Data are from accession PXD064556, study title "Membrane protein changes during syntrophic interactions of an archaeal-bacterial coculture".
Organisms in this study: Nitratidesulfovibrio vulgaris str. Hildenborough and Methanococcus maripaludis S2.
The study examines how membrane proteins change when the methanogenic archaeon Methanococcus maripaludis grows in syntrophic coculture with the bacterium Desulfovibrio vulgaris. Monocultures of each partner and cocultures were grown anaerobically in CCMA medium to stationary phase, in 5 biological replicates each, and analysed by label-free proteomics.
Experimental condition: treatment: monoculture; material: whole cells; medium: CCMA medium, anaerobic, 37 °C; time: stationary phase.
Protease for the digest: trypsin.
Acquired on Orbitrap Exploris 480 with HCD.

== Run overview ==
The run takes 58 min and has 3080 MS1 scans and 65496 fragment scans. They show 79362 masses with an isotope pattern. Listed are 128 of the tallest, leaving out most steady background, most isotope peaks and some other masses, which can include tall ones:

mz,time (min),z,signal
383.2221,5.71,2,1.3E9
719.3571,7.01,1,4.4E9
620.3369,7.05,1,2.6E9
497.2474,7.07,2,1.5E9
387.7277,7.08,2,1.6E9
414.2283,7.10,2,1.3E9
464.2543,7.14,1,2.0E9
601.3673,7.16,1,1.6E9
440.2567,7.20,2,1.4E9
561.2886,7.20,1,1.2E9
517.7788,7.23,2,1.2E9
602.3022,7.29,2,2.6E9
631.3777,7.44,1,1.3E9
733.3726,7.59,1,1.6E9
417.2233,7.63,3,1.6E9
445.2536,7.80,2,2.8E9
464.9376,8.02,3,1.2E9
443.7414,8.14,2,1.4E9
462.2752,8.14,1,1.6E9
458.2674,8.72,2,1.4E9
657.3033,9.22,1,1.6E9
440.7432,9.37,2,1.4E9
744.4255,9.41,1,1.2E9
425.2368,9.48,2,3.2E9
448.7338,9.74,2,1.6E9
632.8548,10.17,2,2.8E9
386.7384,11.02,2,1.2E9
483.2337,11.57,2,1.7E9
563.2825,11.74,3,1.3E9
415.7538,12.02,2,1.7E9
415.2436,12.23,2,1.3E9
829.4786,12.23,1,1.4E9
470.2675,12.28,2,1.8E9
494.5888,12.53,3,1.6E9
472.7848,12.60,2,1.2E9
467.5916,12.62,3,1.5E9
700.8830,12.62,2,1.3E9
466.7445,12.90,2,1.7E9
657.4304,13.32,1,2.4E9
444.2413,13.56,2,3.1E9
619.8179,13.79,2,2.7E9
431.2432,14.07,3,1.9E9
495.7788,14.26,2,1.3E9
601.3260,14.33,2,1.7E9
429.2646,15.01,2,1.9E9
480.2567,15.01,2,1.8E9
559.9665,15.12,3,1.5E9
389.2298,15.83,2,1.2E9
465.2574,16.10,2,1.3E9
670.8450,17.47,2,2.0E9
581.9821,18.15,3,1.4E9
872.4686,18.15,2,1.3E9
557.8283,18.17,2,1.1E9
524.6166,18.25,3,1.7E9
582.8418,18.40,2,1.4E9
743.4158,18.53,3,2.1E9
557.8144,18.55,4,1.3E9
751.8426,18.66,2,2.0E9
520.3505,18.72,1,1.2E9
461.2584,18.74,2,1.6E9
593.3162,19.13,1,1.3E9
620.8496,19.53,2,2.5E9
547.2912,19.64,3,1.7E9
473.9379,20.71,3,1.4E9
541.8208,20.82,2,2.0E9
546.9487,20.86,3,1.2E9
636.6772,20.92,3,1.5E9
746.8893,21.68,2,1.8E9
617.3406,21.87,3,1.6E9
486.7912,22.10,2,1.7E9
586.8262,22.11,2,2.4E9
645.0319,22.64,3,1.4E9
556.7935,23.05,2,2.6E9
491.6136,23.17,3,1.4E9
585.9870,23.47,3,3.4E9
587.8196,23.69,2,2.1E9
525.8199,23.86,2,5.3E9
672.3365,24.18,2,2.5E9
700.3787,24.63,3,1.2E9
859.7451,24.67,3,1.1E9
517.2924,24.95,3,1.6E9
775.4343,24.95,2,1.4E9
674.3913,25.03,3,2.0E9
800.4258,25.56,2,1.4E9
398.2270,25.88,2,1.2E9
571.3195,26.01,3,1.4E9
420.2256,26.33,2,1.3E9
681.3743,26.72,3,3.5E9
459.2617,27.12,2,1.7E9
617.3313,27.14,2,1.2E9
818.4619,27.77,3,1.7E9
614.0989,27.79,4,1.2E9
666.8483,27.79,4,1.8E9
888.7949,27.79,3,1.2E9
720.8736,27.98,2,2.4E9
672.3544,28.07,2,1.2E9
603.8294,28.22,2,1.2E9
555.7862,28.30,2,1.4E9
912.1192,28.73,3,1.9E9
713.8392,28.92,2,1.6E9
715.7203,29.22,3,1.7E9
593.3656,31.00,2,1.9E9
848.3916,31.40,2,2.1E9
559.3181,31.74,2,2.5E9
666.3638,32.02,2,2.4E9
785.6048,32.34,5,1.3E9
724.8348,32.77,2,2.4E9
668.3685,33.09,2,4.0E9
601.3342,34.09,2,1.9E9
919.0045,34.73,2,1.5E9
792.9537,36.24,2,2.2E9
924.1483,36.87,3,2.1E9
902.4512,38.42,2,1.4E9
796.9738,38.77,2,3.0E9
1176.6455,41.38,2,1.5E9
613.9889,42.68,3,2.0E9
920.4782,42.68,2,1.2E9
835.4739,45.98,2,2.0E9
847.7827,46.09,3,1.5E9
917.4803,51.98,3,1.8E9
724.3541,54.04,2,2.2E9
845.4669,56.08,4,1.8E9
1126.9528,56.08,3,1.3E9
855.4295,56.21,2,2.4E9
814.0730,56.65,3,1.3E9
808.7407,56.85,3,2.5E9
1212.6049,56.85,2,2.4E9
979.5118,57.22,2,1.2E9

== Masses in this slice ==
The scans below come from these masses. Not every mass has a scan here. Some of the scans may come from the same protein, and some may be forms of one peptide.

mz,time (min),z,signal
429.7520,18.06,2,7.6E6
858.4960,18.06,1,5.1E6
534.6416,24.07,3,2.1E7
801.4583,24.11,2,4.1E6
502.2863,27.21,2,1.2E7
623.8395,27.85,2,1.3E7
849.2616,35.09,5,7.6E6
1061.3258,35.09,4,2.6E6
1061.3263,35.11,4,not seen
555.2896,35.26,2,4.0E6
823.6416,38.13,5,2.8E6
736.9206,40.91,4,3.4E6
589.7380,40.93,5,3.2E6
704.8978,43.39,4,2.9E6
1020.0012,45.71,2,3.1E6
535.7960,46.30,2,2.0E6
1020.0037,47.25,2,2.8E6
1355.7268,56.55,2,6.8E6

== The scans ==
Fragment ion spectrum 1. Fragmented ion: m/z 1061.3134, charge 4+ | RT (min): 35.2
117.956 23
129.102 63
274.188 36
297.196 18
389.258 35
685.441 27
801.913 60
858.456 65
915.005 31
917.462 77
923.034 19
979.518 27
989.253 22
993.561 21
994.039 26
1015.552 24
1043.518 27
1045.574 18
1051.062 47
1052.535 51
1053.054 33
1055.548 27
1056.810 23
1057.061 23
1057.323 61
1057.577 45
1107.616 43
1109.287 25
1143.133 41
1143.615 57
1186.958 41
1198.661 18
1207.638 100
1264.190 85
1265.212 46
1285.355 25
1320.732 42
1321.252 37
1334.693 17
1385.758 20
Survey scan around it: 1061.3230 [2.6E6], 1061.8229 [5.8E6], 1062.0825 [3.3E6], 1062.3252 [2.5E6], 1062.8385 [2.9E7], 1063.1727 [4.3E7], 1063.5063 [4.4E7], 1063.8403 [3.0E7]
Peak annotations: y9 (917.462), y18^2+ (993.561), y19^2+ +D (1051.062), y20^2+ +L (1107.616), y21^2+ +A (1143.133), y22^2+ +E (1207.638), y23^2+ +L (1264.190), y24^2+ +L (1320.732), y35^3+ (1285.355), b3 +KLF (389.258), b6 +PAK (685.441), b14^2+ (801.913), b15^2+ +L (858.456), b16^2+ +L (915.005), b17^2+ +E (979.518), b29^3+ (1109.287), y1-H2O (129.102), precursor-H2O^4+ (1056.810), precursor-NH3^4+ (1057.061), int(PAK) (297.196)
Candidate: KLFPAKPVEYDANELLEALDLNKETLNKKPTELSGGEK
Confidence: very likely, 90%
From: ATP/GTP-binding site motif A (P-loop):ABC transporter:AAA ATPase (MMP1630, Q6LWS6)

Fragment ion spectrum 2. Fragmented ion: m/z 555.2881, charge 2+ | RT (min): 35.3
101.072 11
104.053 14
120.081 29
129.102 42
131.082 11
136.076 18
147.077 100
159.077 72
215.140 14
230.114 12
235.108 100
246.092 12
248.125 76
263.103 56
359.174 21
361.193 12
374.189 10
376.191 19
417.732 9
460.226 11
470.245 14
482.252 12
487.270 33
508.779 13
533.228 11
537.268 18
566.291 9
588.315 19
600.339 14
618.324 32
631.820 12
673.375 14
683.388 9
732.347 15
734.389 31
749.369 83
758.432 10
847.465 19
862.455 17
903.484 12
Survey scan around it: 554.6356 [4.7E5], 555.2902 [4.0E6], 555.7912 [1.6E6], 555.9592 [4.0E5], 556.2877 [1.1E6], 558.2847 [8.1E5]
Peak annotations: nothing assigned
Candidate: no peptide assigned

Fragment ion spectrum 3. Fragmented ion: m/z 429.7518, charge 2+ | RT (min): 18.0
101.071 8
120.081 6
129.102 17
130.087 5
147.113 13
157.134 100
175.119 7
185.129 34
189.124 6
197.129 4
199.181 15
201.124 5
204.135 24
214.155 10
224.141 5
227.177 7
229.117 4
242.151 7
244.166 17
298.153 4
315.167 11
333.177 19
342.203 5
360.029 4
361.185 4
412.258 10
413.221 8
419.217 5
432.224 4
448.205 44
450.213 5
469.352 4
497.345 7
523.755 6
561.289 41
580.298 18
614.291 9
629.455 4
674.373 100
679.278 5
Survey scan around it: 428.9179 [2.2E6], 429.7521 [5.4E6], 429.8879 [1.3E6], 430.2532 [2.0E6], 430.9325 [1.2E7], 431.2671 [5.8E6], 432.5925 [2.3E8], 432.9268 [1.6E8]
Peak annotations: y1 +K (147.113), y2 +G (204.135), y3 +E (333.177), y4 +D (448.205), y5 +I (561.289), y6 +L (674.373), b2 +AI (185.129), y1-H2O (129.102), y1-NH3 (130.087), y3-H2O (315.167), a2 (157.134), int(IL-CO) (199.181), int(ID-CO) (201.124), int(IL) (227.177), int(ID) (229.117), int(LID) (342.203)
Candidate: AILIDEGK
Confidence: near certain, 99%
From: ATP/GTP-binding site motif A (P-loop):ABC transporter:AAA ATPase (MMP1630, Q6LWS6)

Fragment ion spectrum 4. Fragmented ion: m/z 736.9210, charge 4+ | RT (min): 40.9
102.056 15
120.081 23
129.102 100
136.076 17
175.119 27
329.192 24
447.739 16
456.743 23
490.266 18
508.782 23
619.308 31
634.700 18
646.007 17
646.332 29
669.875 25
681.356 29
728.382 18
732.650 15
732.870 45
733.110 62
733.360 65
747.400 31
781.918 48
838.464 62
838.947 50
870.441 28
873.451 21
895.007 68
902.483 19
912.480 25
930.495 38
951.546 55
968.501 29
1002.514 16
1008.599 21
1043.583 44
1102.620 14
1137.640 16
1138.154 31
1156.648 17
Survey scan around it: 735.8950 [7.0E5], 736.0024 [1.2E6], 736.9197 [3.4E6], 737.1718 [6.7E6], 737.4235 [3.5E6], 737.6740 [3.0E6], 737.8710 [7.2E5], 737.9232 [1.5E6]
Peak annotations: y1 +R (175.119), y4 +ISD (490.266), y5 +E (619.308), y6 +K (747.400), y9 +ELI (1102.620), y11^2+ +HV (669.875), y13^2+ +SH (781.918), y14^2+ +I (838.464), y15^2+ +L (895.007), y16^2+ +I (951.546), y16^3+ (634.700), y20^2+ (1137.640), b7 (728.382), b9 +TT (930.495), b10 +I (1043.583), b11 +I (1156.648), b9-H2O (912.480), b9-H2O^2+ (456.743), precursor-NH3^4+ (732.650), Imm-E (102.056)
Candidate: KINDTVGTTIILISHHVELIKEISDR
Confidence: near certain, 99%
From: ATP/GTP-binding site motif A (P-loop):ABC transporter:AAA ATPase (MMP1630, Q6LWS6)

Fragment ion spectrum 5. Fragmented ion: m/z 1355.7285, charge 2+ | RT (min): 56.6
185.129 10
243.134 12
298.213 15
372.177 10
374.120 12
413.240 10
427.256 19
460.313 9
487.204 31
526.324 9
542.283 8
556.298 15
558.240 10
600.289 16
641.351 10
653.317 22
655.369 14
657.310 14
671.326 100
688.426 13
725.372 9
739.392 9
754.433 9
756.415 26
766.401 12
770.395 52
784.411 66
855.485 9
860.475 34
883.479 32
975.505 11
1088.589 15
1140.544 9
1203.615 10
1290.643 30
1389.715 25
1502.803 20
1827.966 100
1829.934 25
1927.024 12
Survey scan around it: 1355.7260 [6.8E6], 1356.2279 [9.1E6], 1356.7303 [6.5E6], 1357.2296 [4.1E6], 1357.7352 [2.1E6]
Peak annotations: y4 (460.313), y6 +ID (688.426), y8 +GD (860.475), y9 +D (975.505), y10 +L (1088.589), y11 +D (1203.615), y12 +S (1290.643), y13 +V (1389.715), y14 +I (1502.803), y17 +PDI (1827.966), y18 +V (1927.024), b2 +AL (185.129), b3 +L (298.213), b4 +E (427.256), b5 +E (556.298), b6 +D (671.326), b7 +I (784.411), b8 +V (883.479), b6-H2O (653.317), b7-H2O (766.401), a7 (756.415), a8 (855.485), int(LE) (243.134), int(LEE) (372.177), int(EED) (374.120), int(LEED) (487.204)
Candidate: ALLEEDIVPDIIVSDLDGDIDSILK
Confidence: near certain, 99%
From: 6-hydroxymethyl-7,8-dihydropterin pyrophosphokinase (mptE, Q6LZP5)

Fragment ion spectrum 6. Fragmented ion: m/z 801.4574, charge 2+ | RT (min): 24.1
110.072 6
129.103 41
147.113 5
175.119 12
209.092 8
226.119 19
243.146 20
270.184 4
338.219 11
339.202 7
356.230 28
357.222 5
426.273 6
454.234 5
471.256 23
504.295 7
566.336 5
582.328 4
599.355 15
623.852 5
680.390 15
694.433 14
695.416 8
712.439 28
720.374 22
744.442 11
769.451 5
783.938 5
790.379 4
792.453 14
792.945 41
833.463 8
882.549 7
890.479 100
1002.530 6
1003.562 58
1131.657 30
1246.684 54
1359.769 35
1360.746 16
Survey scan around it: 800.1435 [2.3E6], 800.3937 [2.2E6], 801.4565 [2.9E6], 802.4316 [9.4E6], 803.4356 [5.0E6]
Peak annotations: y1 +R (175.119), y4 +MVV (504.295), y6 +SE (720.374), y7 +I (833.463), y8 +G (890.479), y9 +I (1003.562), y10 +K (1131.657), y10^2+ (566.336), y11 +D (1246.684), y11^2+ (623.852), y12 +L (1359.769), y12^2+ (680.390), y13^2+ +K (744.442), b2 +NK (243.146), b3 +L (356.230), b4 +D (471.256), b5 +K (599.355), b6 +I (712.439), b7 +G (769.451), b8 +I (882.549), b2-NH3 (226.119), b3-H2O (338.219), b3-NH3 (339.202), b4-NH3 (454.234), b5-NH3 (582.328), b6-H2O (694.433), b6-NH3 (695.416), precursor-H2O^2+ (792.453), precursor-NH3^2+ (792.945)
Candidate: NKLDKIGISEMVVR
Confidence: near certain, 99%
From: ATP/GTP-binding site motif A (P-loop):ABC transporter:AAA ATPase (MMP1630, Q6LWS6)

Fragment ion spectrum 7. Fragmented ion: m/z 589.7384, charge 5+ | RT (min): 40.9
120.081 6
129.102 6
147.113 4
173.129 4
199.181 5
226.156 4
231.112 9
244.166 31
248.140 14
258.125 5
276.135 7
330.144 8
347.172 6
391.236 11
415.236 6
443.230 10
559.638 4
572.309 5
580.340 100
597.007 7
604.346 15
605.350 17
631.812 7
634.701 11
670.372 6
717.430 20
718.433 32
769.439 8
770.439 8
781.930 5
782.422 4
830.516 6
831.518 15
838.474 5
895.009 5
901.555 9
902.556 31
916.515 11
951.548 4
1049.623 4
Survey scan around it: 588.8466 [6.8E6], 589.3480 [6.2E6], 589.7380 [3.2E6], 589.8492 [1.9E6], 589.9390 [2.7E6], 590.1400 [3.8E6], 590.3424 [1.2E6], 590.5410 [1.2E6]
The same neutral mass as scan 4, at another charge and at about the same time. Recurring here: scan 4's y13^2+, y14^2+, y15^2+, y16^2+ and y16^3+.
Peak annotations: y13^2+ (781.930), y14^2+ +I (838.474), y15^2+ +L (895.009), y15^3+ (597.007), y16^2+ +I (951.548), y16^3+ (634.701), b5 (572.309), y18-H2O^2+ (1049.623)
Candidate: KINDTVGTTIILISHHVELIKEISDR
Confidence: toss-up, 60%
From: ATP/GTP-binding site motif A (P-loop):ABC transporter:AAA ATPase (MMP1630, Q6LWS6), if the peptide is right
Likely also present: QFALLNVFPK, charge 2, m/z 588.85; its peaks: y1 (147.113), y2 (244.166), b2 (276.135), b3 (347.172), y3 (391.236), y5 (604.346), y6 (717.430), y7 (830.516), y8 (901.555)

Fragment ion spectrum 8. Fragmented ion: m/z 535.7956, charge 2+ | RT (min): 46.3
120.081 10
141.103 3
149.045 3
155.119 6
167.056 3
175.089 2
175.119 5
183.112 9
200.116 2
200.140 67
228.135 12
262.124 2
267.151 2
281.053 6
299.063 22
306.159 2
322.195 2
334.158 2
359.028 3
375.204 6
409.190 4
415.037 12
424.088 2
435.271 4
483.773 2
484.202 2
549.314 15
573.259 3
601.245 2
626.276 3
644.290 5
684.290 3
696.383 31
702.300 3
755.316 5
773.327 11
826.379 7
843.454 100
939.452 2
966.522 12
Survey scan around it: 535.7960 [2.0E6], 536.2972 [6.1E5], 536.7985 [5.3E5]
Peak annotations: y1 +R (175.119), y3 +LF (435.271), y4 +N (549.314), y5 +F (696.383), y6 +F (843.454), b2 +NI (228.135), b3 +F (375.204), a2 (200.140), int(FFN) (409.190), Imm-F (120.081)
Candidate: NIFFNLFR
Confidence: near certain, 99%
From: Polyferredoxin (MMP0104, Q6M114)

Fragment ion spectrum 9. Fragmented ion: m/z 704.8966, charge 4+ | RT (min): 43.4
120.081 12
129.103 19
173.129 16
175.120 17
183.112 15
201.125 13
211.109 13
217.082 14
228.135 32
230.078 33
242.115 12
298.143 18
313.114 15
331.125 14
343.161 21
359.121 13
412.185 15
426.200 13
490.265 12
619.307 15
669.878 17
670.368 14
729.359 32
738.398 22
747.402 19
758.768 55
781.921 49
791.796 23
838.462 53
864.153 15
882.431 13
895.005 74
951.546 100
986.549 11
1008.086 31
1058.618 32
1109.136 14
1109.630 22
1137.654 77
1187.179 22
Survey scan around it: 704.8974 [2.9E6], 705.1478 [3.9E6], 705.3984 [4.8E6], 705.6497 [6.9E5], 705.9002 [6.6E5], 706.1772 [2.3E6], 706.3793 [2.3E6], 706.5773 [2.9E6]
Compared with scan 4, the neutral mass is about 128.10 Da lighter. Shared peaks include that scan's y5, y6, y11^2+, y13^2+, y14^2+, y15^2+, y16^2+ and y20^2+.
Peak annotations: y1 +R (175.120), y4 +ISD (490.265), y5 +E (619.307), y6 +K (747.402), y11^2+ (669.878), y12^2+ +H (738.398), y13^2+ +S (781.921), y14^2+ +I (838.462), y15^2+ +L (895.005), y16^2+ +I (951.546), y17^2+ +I (1008.086), y18^2+ +T (1058.618), y19^2+ +T (1109.136), y20^2+ +G (1137.654), y20^3+ (758.768), y21^2+ +V (1187.179), y21^3+ (791.796), b2 +IN (228.135), b3 +D (343.161), b2-NH3 (211.109), b4-H2O (426.200), int(TV-CO) (173.129), int(TV-H2O) (183.112), int(TV) (201.125), int(DT) (217.082), int(ND) (230.078), int(NDT-H2O) (313.114), int(NDT) (331.125), y19^2+ iso1 (1109.630)
Candidate: INDTVGTTIILISHHVELIKEISDR
Confidence: near certain, 99%
From: ATP/GTP-binding site motif A (P-loop):ABC transporter:AAA ATPase (MMP1630, Q6LWS6)

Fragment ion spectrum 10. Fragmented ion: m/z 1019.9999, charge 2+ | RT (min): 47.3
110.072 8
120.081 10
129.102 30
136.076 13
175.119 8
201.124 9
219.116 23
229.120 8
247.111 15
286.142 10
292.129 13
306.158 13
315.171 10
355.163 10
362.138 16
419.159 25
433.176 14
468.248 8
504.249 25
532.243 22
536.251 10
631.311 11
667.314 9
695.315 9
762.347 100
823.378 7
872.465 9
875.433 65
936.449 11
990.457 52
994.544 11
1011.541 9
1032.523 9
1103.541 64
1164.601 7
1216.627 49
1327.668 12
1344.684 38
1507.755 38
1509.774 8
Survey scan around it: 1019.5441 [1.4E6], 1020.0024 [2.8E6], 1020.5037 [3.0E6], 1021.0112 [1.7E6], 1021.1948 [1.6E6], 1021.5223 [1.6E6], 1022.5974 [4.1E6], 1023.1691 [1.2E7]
Peak annotations: y1 +R (175.119), y2 +M (306.158), y4 +TE (536.251), y6 +PE (762.347), y7 +L (875.433), y8 +D (990.457), y9 +L (1103.541), y10 +L (1216.627), y11 +Q (1344.684), y12 +Y (1507.755), b2 +M[Oxidation]V (247.111), b3 +D (362.138), b4 +G (419.159), b5 +L (532.243), b6 +Y (695.315), b8 +QL (936.449), y11-NH3 (1327.668), b4-CH4SO (355.163), b5-CH4SO (468.248), b6-CH4SO (631.311), a2 (219.116), a5 (504.249), a6 (667.314), int(LD-CO) (201.124), int(LD) (229.120), int(DGL) (286.142), int(YQ) (292.129), Imm-Y (136.076)
Candidate: M[Oxidation]VDGLYQLLDLPETEMR
Confidence: near certain, 99%
From: ATP/GTP-binding site motif A (P-loop):ABC transporter:AAA ATPase (MMP1630, Q6LWS6)

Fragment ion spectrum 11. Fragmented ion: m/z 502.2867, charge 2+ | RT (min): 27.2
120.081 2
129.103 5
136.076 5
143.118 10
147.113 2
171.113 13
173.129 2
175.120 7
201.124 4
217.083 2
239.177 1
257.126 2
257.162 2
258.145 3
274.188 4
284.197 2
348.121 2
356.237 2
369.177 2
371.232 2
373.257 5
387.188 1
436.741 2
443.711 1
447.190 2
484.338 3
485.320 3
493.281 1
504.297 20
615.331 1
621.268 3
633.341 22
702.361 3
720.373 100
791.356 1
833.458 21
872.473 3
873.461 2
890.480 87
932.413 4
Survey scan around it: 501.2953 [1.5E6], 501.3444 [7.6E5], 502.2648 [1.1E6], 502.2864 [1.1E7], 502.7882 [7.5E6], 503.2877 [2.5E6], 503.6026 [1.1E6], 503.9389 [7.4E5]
Relative to scan 6, the neutral mass is about 598.34 Da lighter. Recurring here: that scan's y1, y4, y6, y7 and y8. Moved by the same mass: that scan's b7 to 171.113 (b2 here).
Peak annotations: y1 +R (175.120), y2 +V (274.188), y3 +V (373.257), y4 +M (504.297), y5 +E (633.341), y6 +S (720.373), y7 +I (833.458), y8 +G (890.480), b2 +IG (171.113), b3 +I (284.197), b4 +S (371.232), y2-NH3 (257.162), y5-H2O (615.331), y6-H2O (702.361), y8-H2O (872.473), y8-NH3 (873.461), y8-H2O^2+ (436.741), a2 (143.118), precursor-H2O^2+ (493.281), int(IS-CO) (173.129), int(IS) (201.124), int(SE) (217.083), int(GIS) (258.145), int(SEM) (348.121), int(GISE) (387.188), int(SEMV) (447.190)
Candidate: IGISEMVVR
Confidence: near certain, 99%
From: ATP/GTP-binding site motif A (P-loop):ABC transporter:AAA ATPase (MMP1630, Q6LWS6)

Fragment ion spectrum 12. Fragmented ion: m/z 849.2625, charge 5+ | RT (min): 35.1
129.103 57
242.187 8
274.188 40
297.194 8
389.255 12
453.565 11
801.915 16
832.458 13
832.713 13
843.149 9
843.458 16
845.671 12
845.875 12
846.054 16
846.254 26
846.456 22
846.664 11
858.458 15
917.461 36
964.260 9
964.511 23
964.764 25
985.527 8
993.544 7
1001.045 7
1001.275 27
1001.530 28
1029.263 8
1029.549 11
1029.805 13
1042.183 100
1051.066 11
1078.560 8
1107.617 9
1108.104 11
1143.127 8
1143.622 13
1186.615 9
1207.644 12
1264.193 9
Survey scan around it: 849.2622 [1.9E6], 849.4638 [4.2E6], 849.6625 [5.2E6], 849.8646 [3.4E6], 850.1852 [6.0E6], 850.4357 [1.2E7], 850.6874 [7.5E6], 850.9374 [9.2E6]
The same neutral mass as scan 1, in a different charge state and at about the same time. The peaks in common include that scan's b15^2+, y9, y18^2+, y19^2+, y20^2+, y21^2+, y22^2+ and y23^2+.
Peak annotations: y9 (917.461), y18^2+ (993.544), y19^2+ +D (1051.066), y20^2+ +L (1107.617), y21^2+ +A (1143.127), y22^2+ +E (1207.644), y23^2+ +L (1264.193), y27^3+ (985.527), y32^3+ (1186.615), b2 +KL (242.187), b3 +F (389.255), b14^2+ (801.915), b15^2+ +L (858.458), y1-H2O (129.103), int(PAK) (297.194), y21^2+ iso1 (1143.622)
Candidate: KLFPAKPVEYDANELLEALDLNKETLNKKPTELSGGEK
Confidence: very likely, 90%
From: ATP/GTP-binding site motif A (P-loop):ABC transporter:AAA ATPase (MMP1630, Q6LWS6)

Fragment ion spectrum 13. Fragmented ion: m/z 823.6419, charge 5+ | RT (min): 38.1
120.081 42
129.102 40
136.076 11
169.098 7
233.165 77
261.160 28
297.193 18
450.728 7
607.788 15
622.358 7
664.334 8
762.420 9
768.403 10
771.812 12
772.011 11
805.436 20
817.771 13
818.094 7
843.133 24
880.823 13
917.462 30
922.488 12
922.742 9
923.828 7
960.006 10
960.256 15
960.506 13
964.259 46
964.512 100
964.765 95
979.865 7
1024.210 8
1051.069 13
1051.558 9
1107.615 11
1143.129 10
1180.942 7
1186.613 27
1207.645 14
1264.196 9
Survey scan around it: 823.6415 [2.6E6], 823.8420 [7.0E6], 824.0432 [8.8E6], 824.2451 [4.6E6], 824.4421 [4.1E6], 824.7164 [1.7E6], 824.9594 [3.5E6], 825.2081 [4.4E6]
Relative to scan 1, this peptide measures about 128.05 Da lighter. Shared peaks include that scan's y9, y19^2+, y20^2+, y21^2+, y22^2+ and y23^2+.
Peak annotations: y9 (917.462), y19^2+ (1051.069), y20^2+ +L (1107.615), y21^2+ +A (1143.129), y21^3+ (762.420), y22^2+ +E (1207.645), y22^3+ (805.436), y23^2+ +L (1264.196), y23^3+ (843.133), y24^3+ +L (880.823), y25^3+ +E (923.828), y32^3+ (1186.613), b2 +LF (261.160), y1-H2O (129.102), y9-NH3^2+ (450.728), b12-H2O^2+ (664.334), a2 (233.165), int(PA) (169.098), int(PAK) (297.193), int(PAKPVE) (622.358), Imm-F (120.081), Imm-Y (136.076)
Candidate: LFPAKPVEYDANELLEALDLNKETLNKKPTELSGGEK
Confidence: very likely, 90%
From: ATP/GTP-binding site motif A (P-loop):ABC transporter:AAA ATPase (MMP1630, Q6LWS6)

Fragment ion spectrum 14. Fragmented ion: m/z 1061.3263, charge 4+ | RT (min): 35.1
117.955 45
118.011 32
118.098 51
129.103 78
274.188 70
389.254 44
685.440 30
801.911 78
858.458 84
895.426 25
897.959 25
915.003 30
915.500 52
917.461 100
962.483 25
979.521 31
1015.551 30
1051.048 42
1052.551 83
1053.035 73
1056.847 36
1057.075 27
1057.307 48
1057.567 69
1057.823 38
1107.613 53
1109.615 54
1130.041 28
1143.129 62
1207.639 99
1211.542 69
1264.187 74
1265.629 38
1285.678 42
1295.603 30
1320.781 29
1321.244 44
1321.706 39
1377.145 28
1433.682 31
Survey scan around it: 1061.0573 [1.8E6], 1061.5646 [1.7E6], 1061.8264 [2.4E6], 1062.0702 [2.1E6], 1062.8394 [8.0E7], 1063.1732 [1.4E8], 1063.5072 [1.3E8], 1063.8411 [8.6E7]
Same neutral mass as scan 12, at another charge and at about the same time. The peaks in common include that scan's b14^2+, b15^2+, y9, y19^2+, y20^2+, y21^2+, y22^2+ and y23^2+.
Peak annotations: y9 (917.461), y19^2+ (1051.048), y20^2+ +L (1107.613), y21^2+ +A (1143.129), y22^2+ +E (1207.639), y23^2+ +L (1264.187), b3 +KLF (389.254), b6 +PAK (685.440), b14^2+ (801.911), b15^2+ +L (858.458), b16^2+ +L (915.003), b17^2+ +E (979.521), y1-H2O (129.103), precursor-NH3^4+ (1057.075), b16^2+ iso1 (915.500)
Candidate: KLFPAKPVEYDANELLEALDLNKETLNKKPTELSGGEK
Confidence: toss-up, 60%
From: ATP/GTP-binding site motif A (P-loop):ABC transporter:AAA ATPase (MMP1630, Q6LWS6), if the peptide is right

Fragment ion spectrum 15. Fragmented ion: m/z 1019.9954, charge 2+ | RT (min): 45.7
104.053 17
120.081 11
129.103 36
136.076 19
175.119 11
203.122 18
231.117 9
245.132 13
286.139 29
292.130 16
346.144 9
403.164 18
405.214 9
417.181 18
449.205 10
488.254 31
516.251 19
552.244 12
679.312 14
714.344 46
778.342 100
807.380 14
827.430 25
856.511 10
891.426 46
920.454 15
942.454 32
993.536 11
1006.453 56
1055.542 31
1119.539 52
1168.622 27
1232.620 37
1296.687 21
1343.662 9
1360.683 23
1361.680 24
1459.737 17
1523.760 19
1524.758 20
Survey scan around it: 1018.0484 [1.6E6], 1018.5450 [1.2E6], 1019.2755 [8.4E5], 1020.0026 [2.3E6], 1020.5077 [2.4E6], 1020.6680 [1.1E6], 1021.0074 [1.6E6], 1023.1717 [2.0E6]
Peak annotations: y1 +R (175.119), y4 +TEM[Oxidation] (552.244), y6 +PE (778.342), y7 +L (891.426), y8 +D (1006.453), y9 +L (1119.539), y10 +L (1232.620), y11 +Q (1360.683), b2 +MV (231.117), b3 +D (346.144), b4 +G (403.164), b5 +L (516.251), b6 +Y (679.312), b7 +Q (807.380), b8 +L (920.454), y6-CH4SO (714.344), y7-CH4SO (827.430), y8-CH4SO (942.454), y9-CH4SO (1055.542), y10-CH4SO (1168.622), y11-CH4SO (1296.687), y11-NH3 (1343.662), y12-CH4SO (1459.737), a2 (203.122), a5 (488.254), int(DGL) (286.139), int(YQ) (292.130), int(LYQ) (405.214), int(DGLY) (449.205), Imm-M (104.053), Imm-Y (136.076), y11 iso1 (1361.680)
Candidate: MVDGLYQLLDLPETEM[Oxidation]R
Confidence: near certain, 99%
From: ATP/GTP-binding site motif A (P-loop):ABC transporter:AAA ATPase (MMP1630, Q6LWS6)

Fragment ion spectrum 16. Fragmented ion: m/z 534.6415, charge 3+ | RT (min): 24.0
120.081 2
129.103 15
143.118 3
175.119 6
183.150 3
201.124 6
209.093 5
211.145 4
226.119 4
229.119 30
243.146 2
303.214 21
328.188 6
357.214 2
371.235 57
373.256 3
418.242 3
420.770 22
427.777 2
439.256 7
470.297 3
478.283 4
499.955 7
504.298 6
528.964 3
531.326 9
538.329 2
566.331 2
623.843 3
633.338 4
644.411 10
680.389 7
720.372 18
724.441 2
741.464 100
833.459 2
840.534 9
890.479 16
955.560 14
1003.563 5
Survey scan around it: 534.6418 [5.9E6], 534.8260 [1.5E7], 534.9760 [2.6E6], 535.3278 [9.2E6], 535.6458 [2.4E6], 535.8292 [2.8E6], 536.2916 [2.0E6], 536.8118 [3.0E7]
The same neutral mass as scan 6, at another charge and at about the same time. The peaks in common include that scan's y4, y6, y7, y8, y9, y10^2+, y11^2+ and y12^2+.
Peak annotations: y1 +R (175.119), y3 +VV (373.256), y4 +M (504.298), y5 +E (633.338), y6 +S (720.372), y7 +I (833.459), y8 +G (890.479), y9 +I (1003.563), y10^2+ +K (566.331), y11^2+ +D (623.843), y12^2+ +L (680.389), b2 +NK (243.146), b2-NH3 (226.119), precursor-NH3^3+ (528.964)
Candidate: NKLDKIGISEMVVR
Confidence: near certain, 99%
From: ATP/GTP-binding site motif A (P-loop):ABC transporter:AAA ATPase (MMP1630, Q6LWS6)
Likely also present: IDVPLIDKR, charge 2, m/z 534.83; its peaks: b2 (229.119), y2 (303.214), b3 (328.188), y3 (418.242), y4 (531.326), b5 (538.329), y5 (644.411), y6 (741.464), y7 (840.534), y8 (955.560)

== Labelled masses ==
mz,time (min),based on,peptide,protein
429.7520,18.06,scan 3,AILIDEGK,ATP/GTP-binding site motif A (P-loop):ABC transporter:AAA ATPase (Q6LWS6)
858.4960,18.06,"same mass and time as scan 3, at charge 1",AILIDEGK,ATP/GTP-binding site motif A (P-loop):ABC transporter:AAA ATPase (Q6LWS6)
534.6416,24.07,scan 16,NKLDKIGISEMVVR,ATP/GTP-binding site motif A (P-loop):ABC transporter:AAA ATPase (Q6LWS6)
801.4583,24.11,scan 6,NKLDKIGISEMVVR,ATP/GTP-binding site motif A (P-loop):ABC transporter:AAA ATPase (Q6LWS6)
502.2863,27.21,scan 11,IGISEMVVR,ATP/GTP-binding site motif A (P-loop):ABC transporter:AAA ATPase (Q6LWS6)
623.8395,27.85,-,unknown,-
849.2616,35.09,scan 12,KLFPAKPVEYDANELLEALDLNKETLNKKPTELSGGEK,ATP/GTP-binding site motif A (P-loop):ABC transporter:AAA ATPase (Q6LWS6)
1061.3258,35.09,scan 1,KLFPAKPVEYDANELLEALDLNKETLNKKPTELSGGEK,ATP/GTP-binding site motif A (P-loop):ABC transporter:AAA ATPase (Q6LWS6)
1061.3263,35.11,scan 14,KLFPAKPVEYDANELLEALDLNKETLNKKPTELSGGEK (uncertain),"ATP/GTP-binding site motif A (P-loop):ABC transporter:AAA ATPase (Q6LWS6), if the peptide is right"
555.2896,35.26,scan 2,unknown,-
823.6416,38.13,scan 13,LFPAKPVEYDANELLEALDLNKETLNKKPTELSGGEK,ATP/GTP-binding site motif A (P-loop):ABC transporter:AAA ATPase (Q6LWS6)
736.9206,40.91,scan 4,KINDTVGTTIILISHHVELIKEISDR,ATP/GTP-binding site motif A (P-loop):ABC transporter:AAA ATPase (Q6LWS6)
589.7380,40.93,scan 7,KINDTVGTTIILISHHVELIKEISDR (uncertain),"ATP/GTP-binding site motif A (P-loop):ABC transporter:AAA ATPase (Q6LWS6), if the peptide is right"
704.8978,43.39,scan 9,INDTVGTTIILISHHVELIKEISDR,ATP/GTP-binding site motif A (P-loop):ABC transporter:AAA ATPase (Q6LWS6)
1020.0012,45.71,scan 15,MVDGLYQLLDLPETEM[Oxidation]R,ATP/GTP-binding site motif A (P-loop):ABC transporter:AAA ATPase (Q6LWS6)
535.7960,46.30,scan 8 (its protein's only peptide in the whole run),NIFFNLFR,Polyferredoxin (Q6M114) (rests on one peptide)
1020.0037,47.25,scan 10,M[Oxidation]VDGLYQLLDLPETEMR,ATP/GTP-binding site motif A (P-loop):ABC transporter:AAA ATPase (Q6LWS6)
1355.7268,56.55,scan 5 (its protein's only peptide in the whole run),ALLEEDIVPDIIVSDLDGDIDSILK,mptE (rests on one peptide)

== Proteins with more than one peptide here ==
- Scans 1, 3, 4, 6, 9, 10, 11, 12, 13, 15 and 16: 8 peptides of ATP/GTP-binding site motif A (P-loop):ABC transporter:AAA ATPase (MMP1630, Q6LWS6). These scans cover residues 384-452 and 491-524 of its 549 residues. Scans 7 and 14 may belong here too.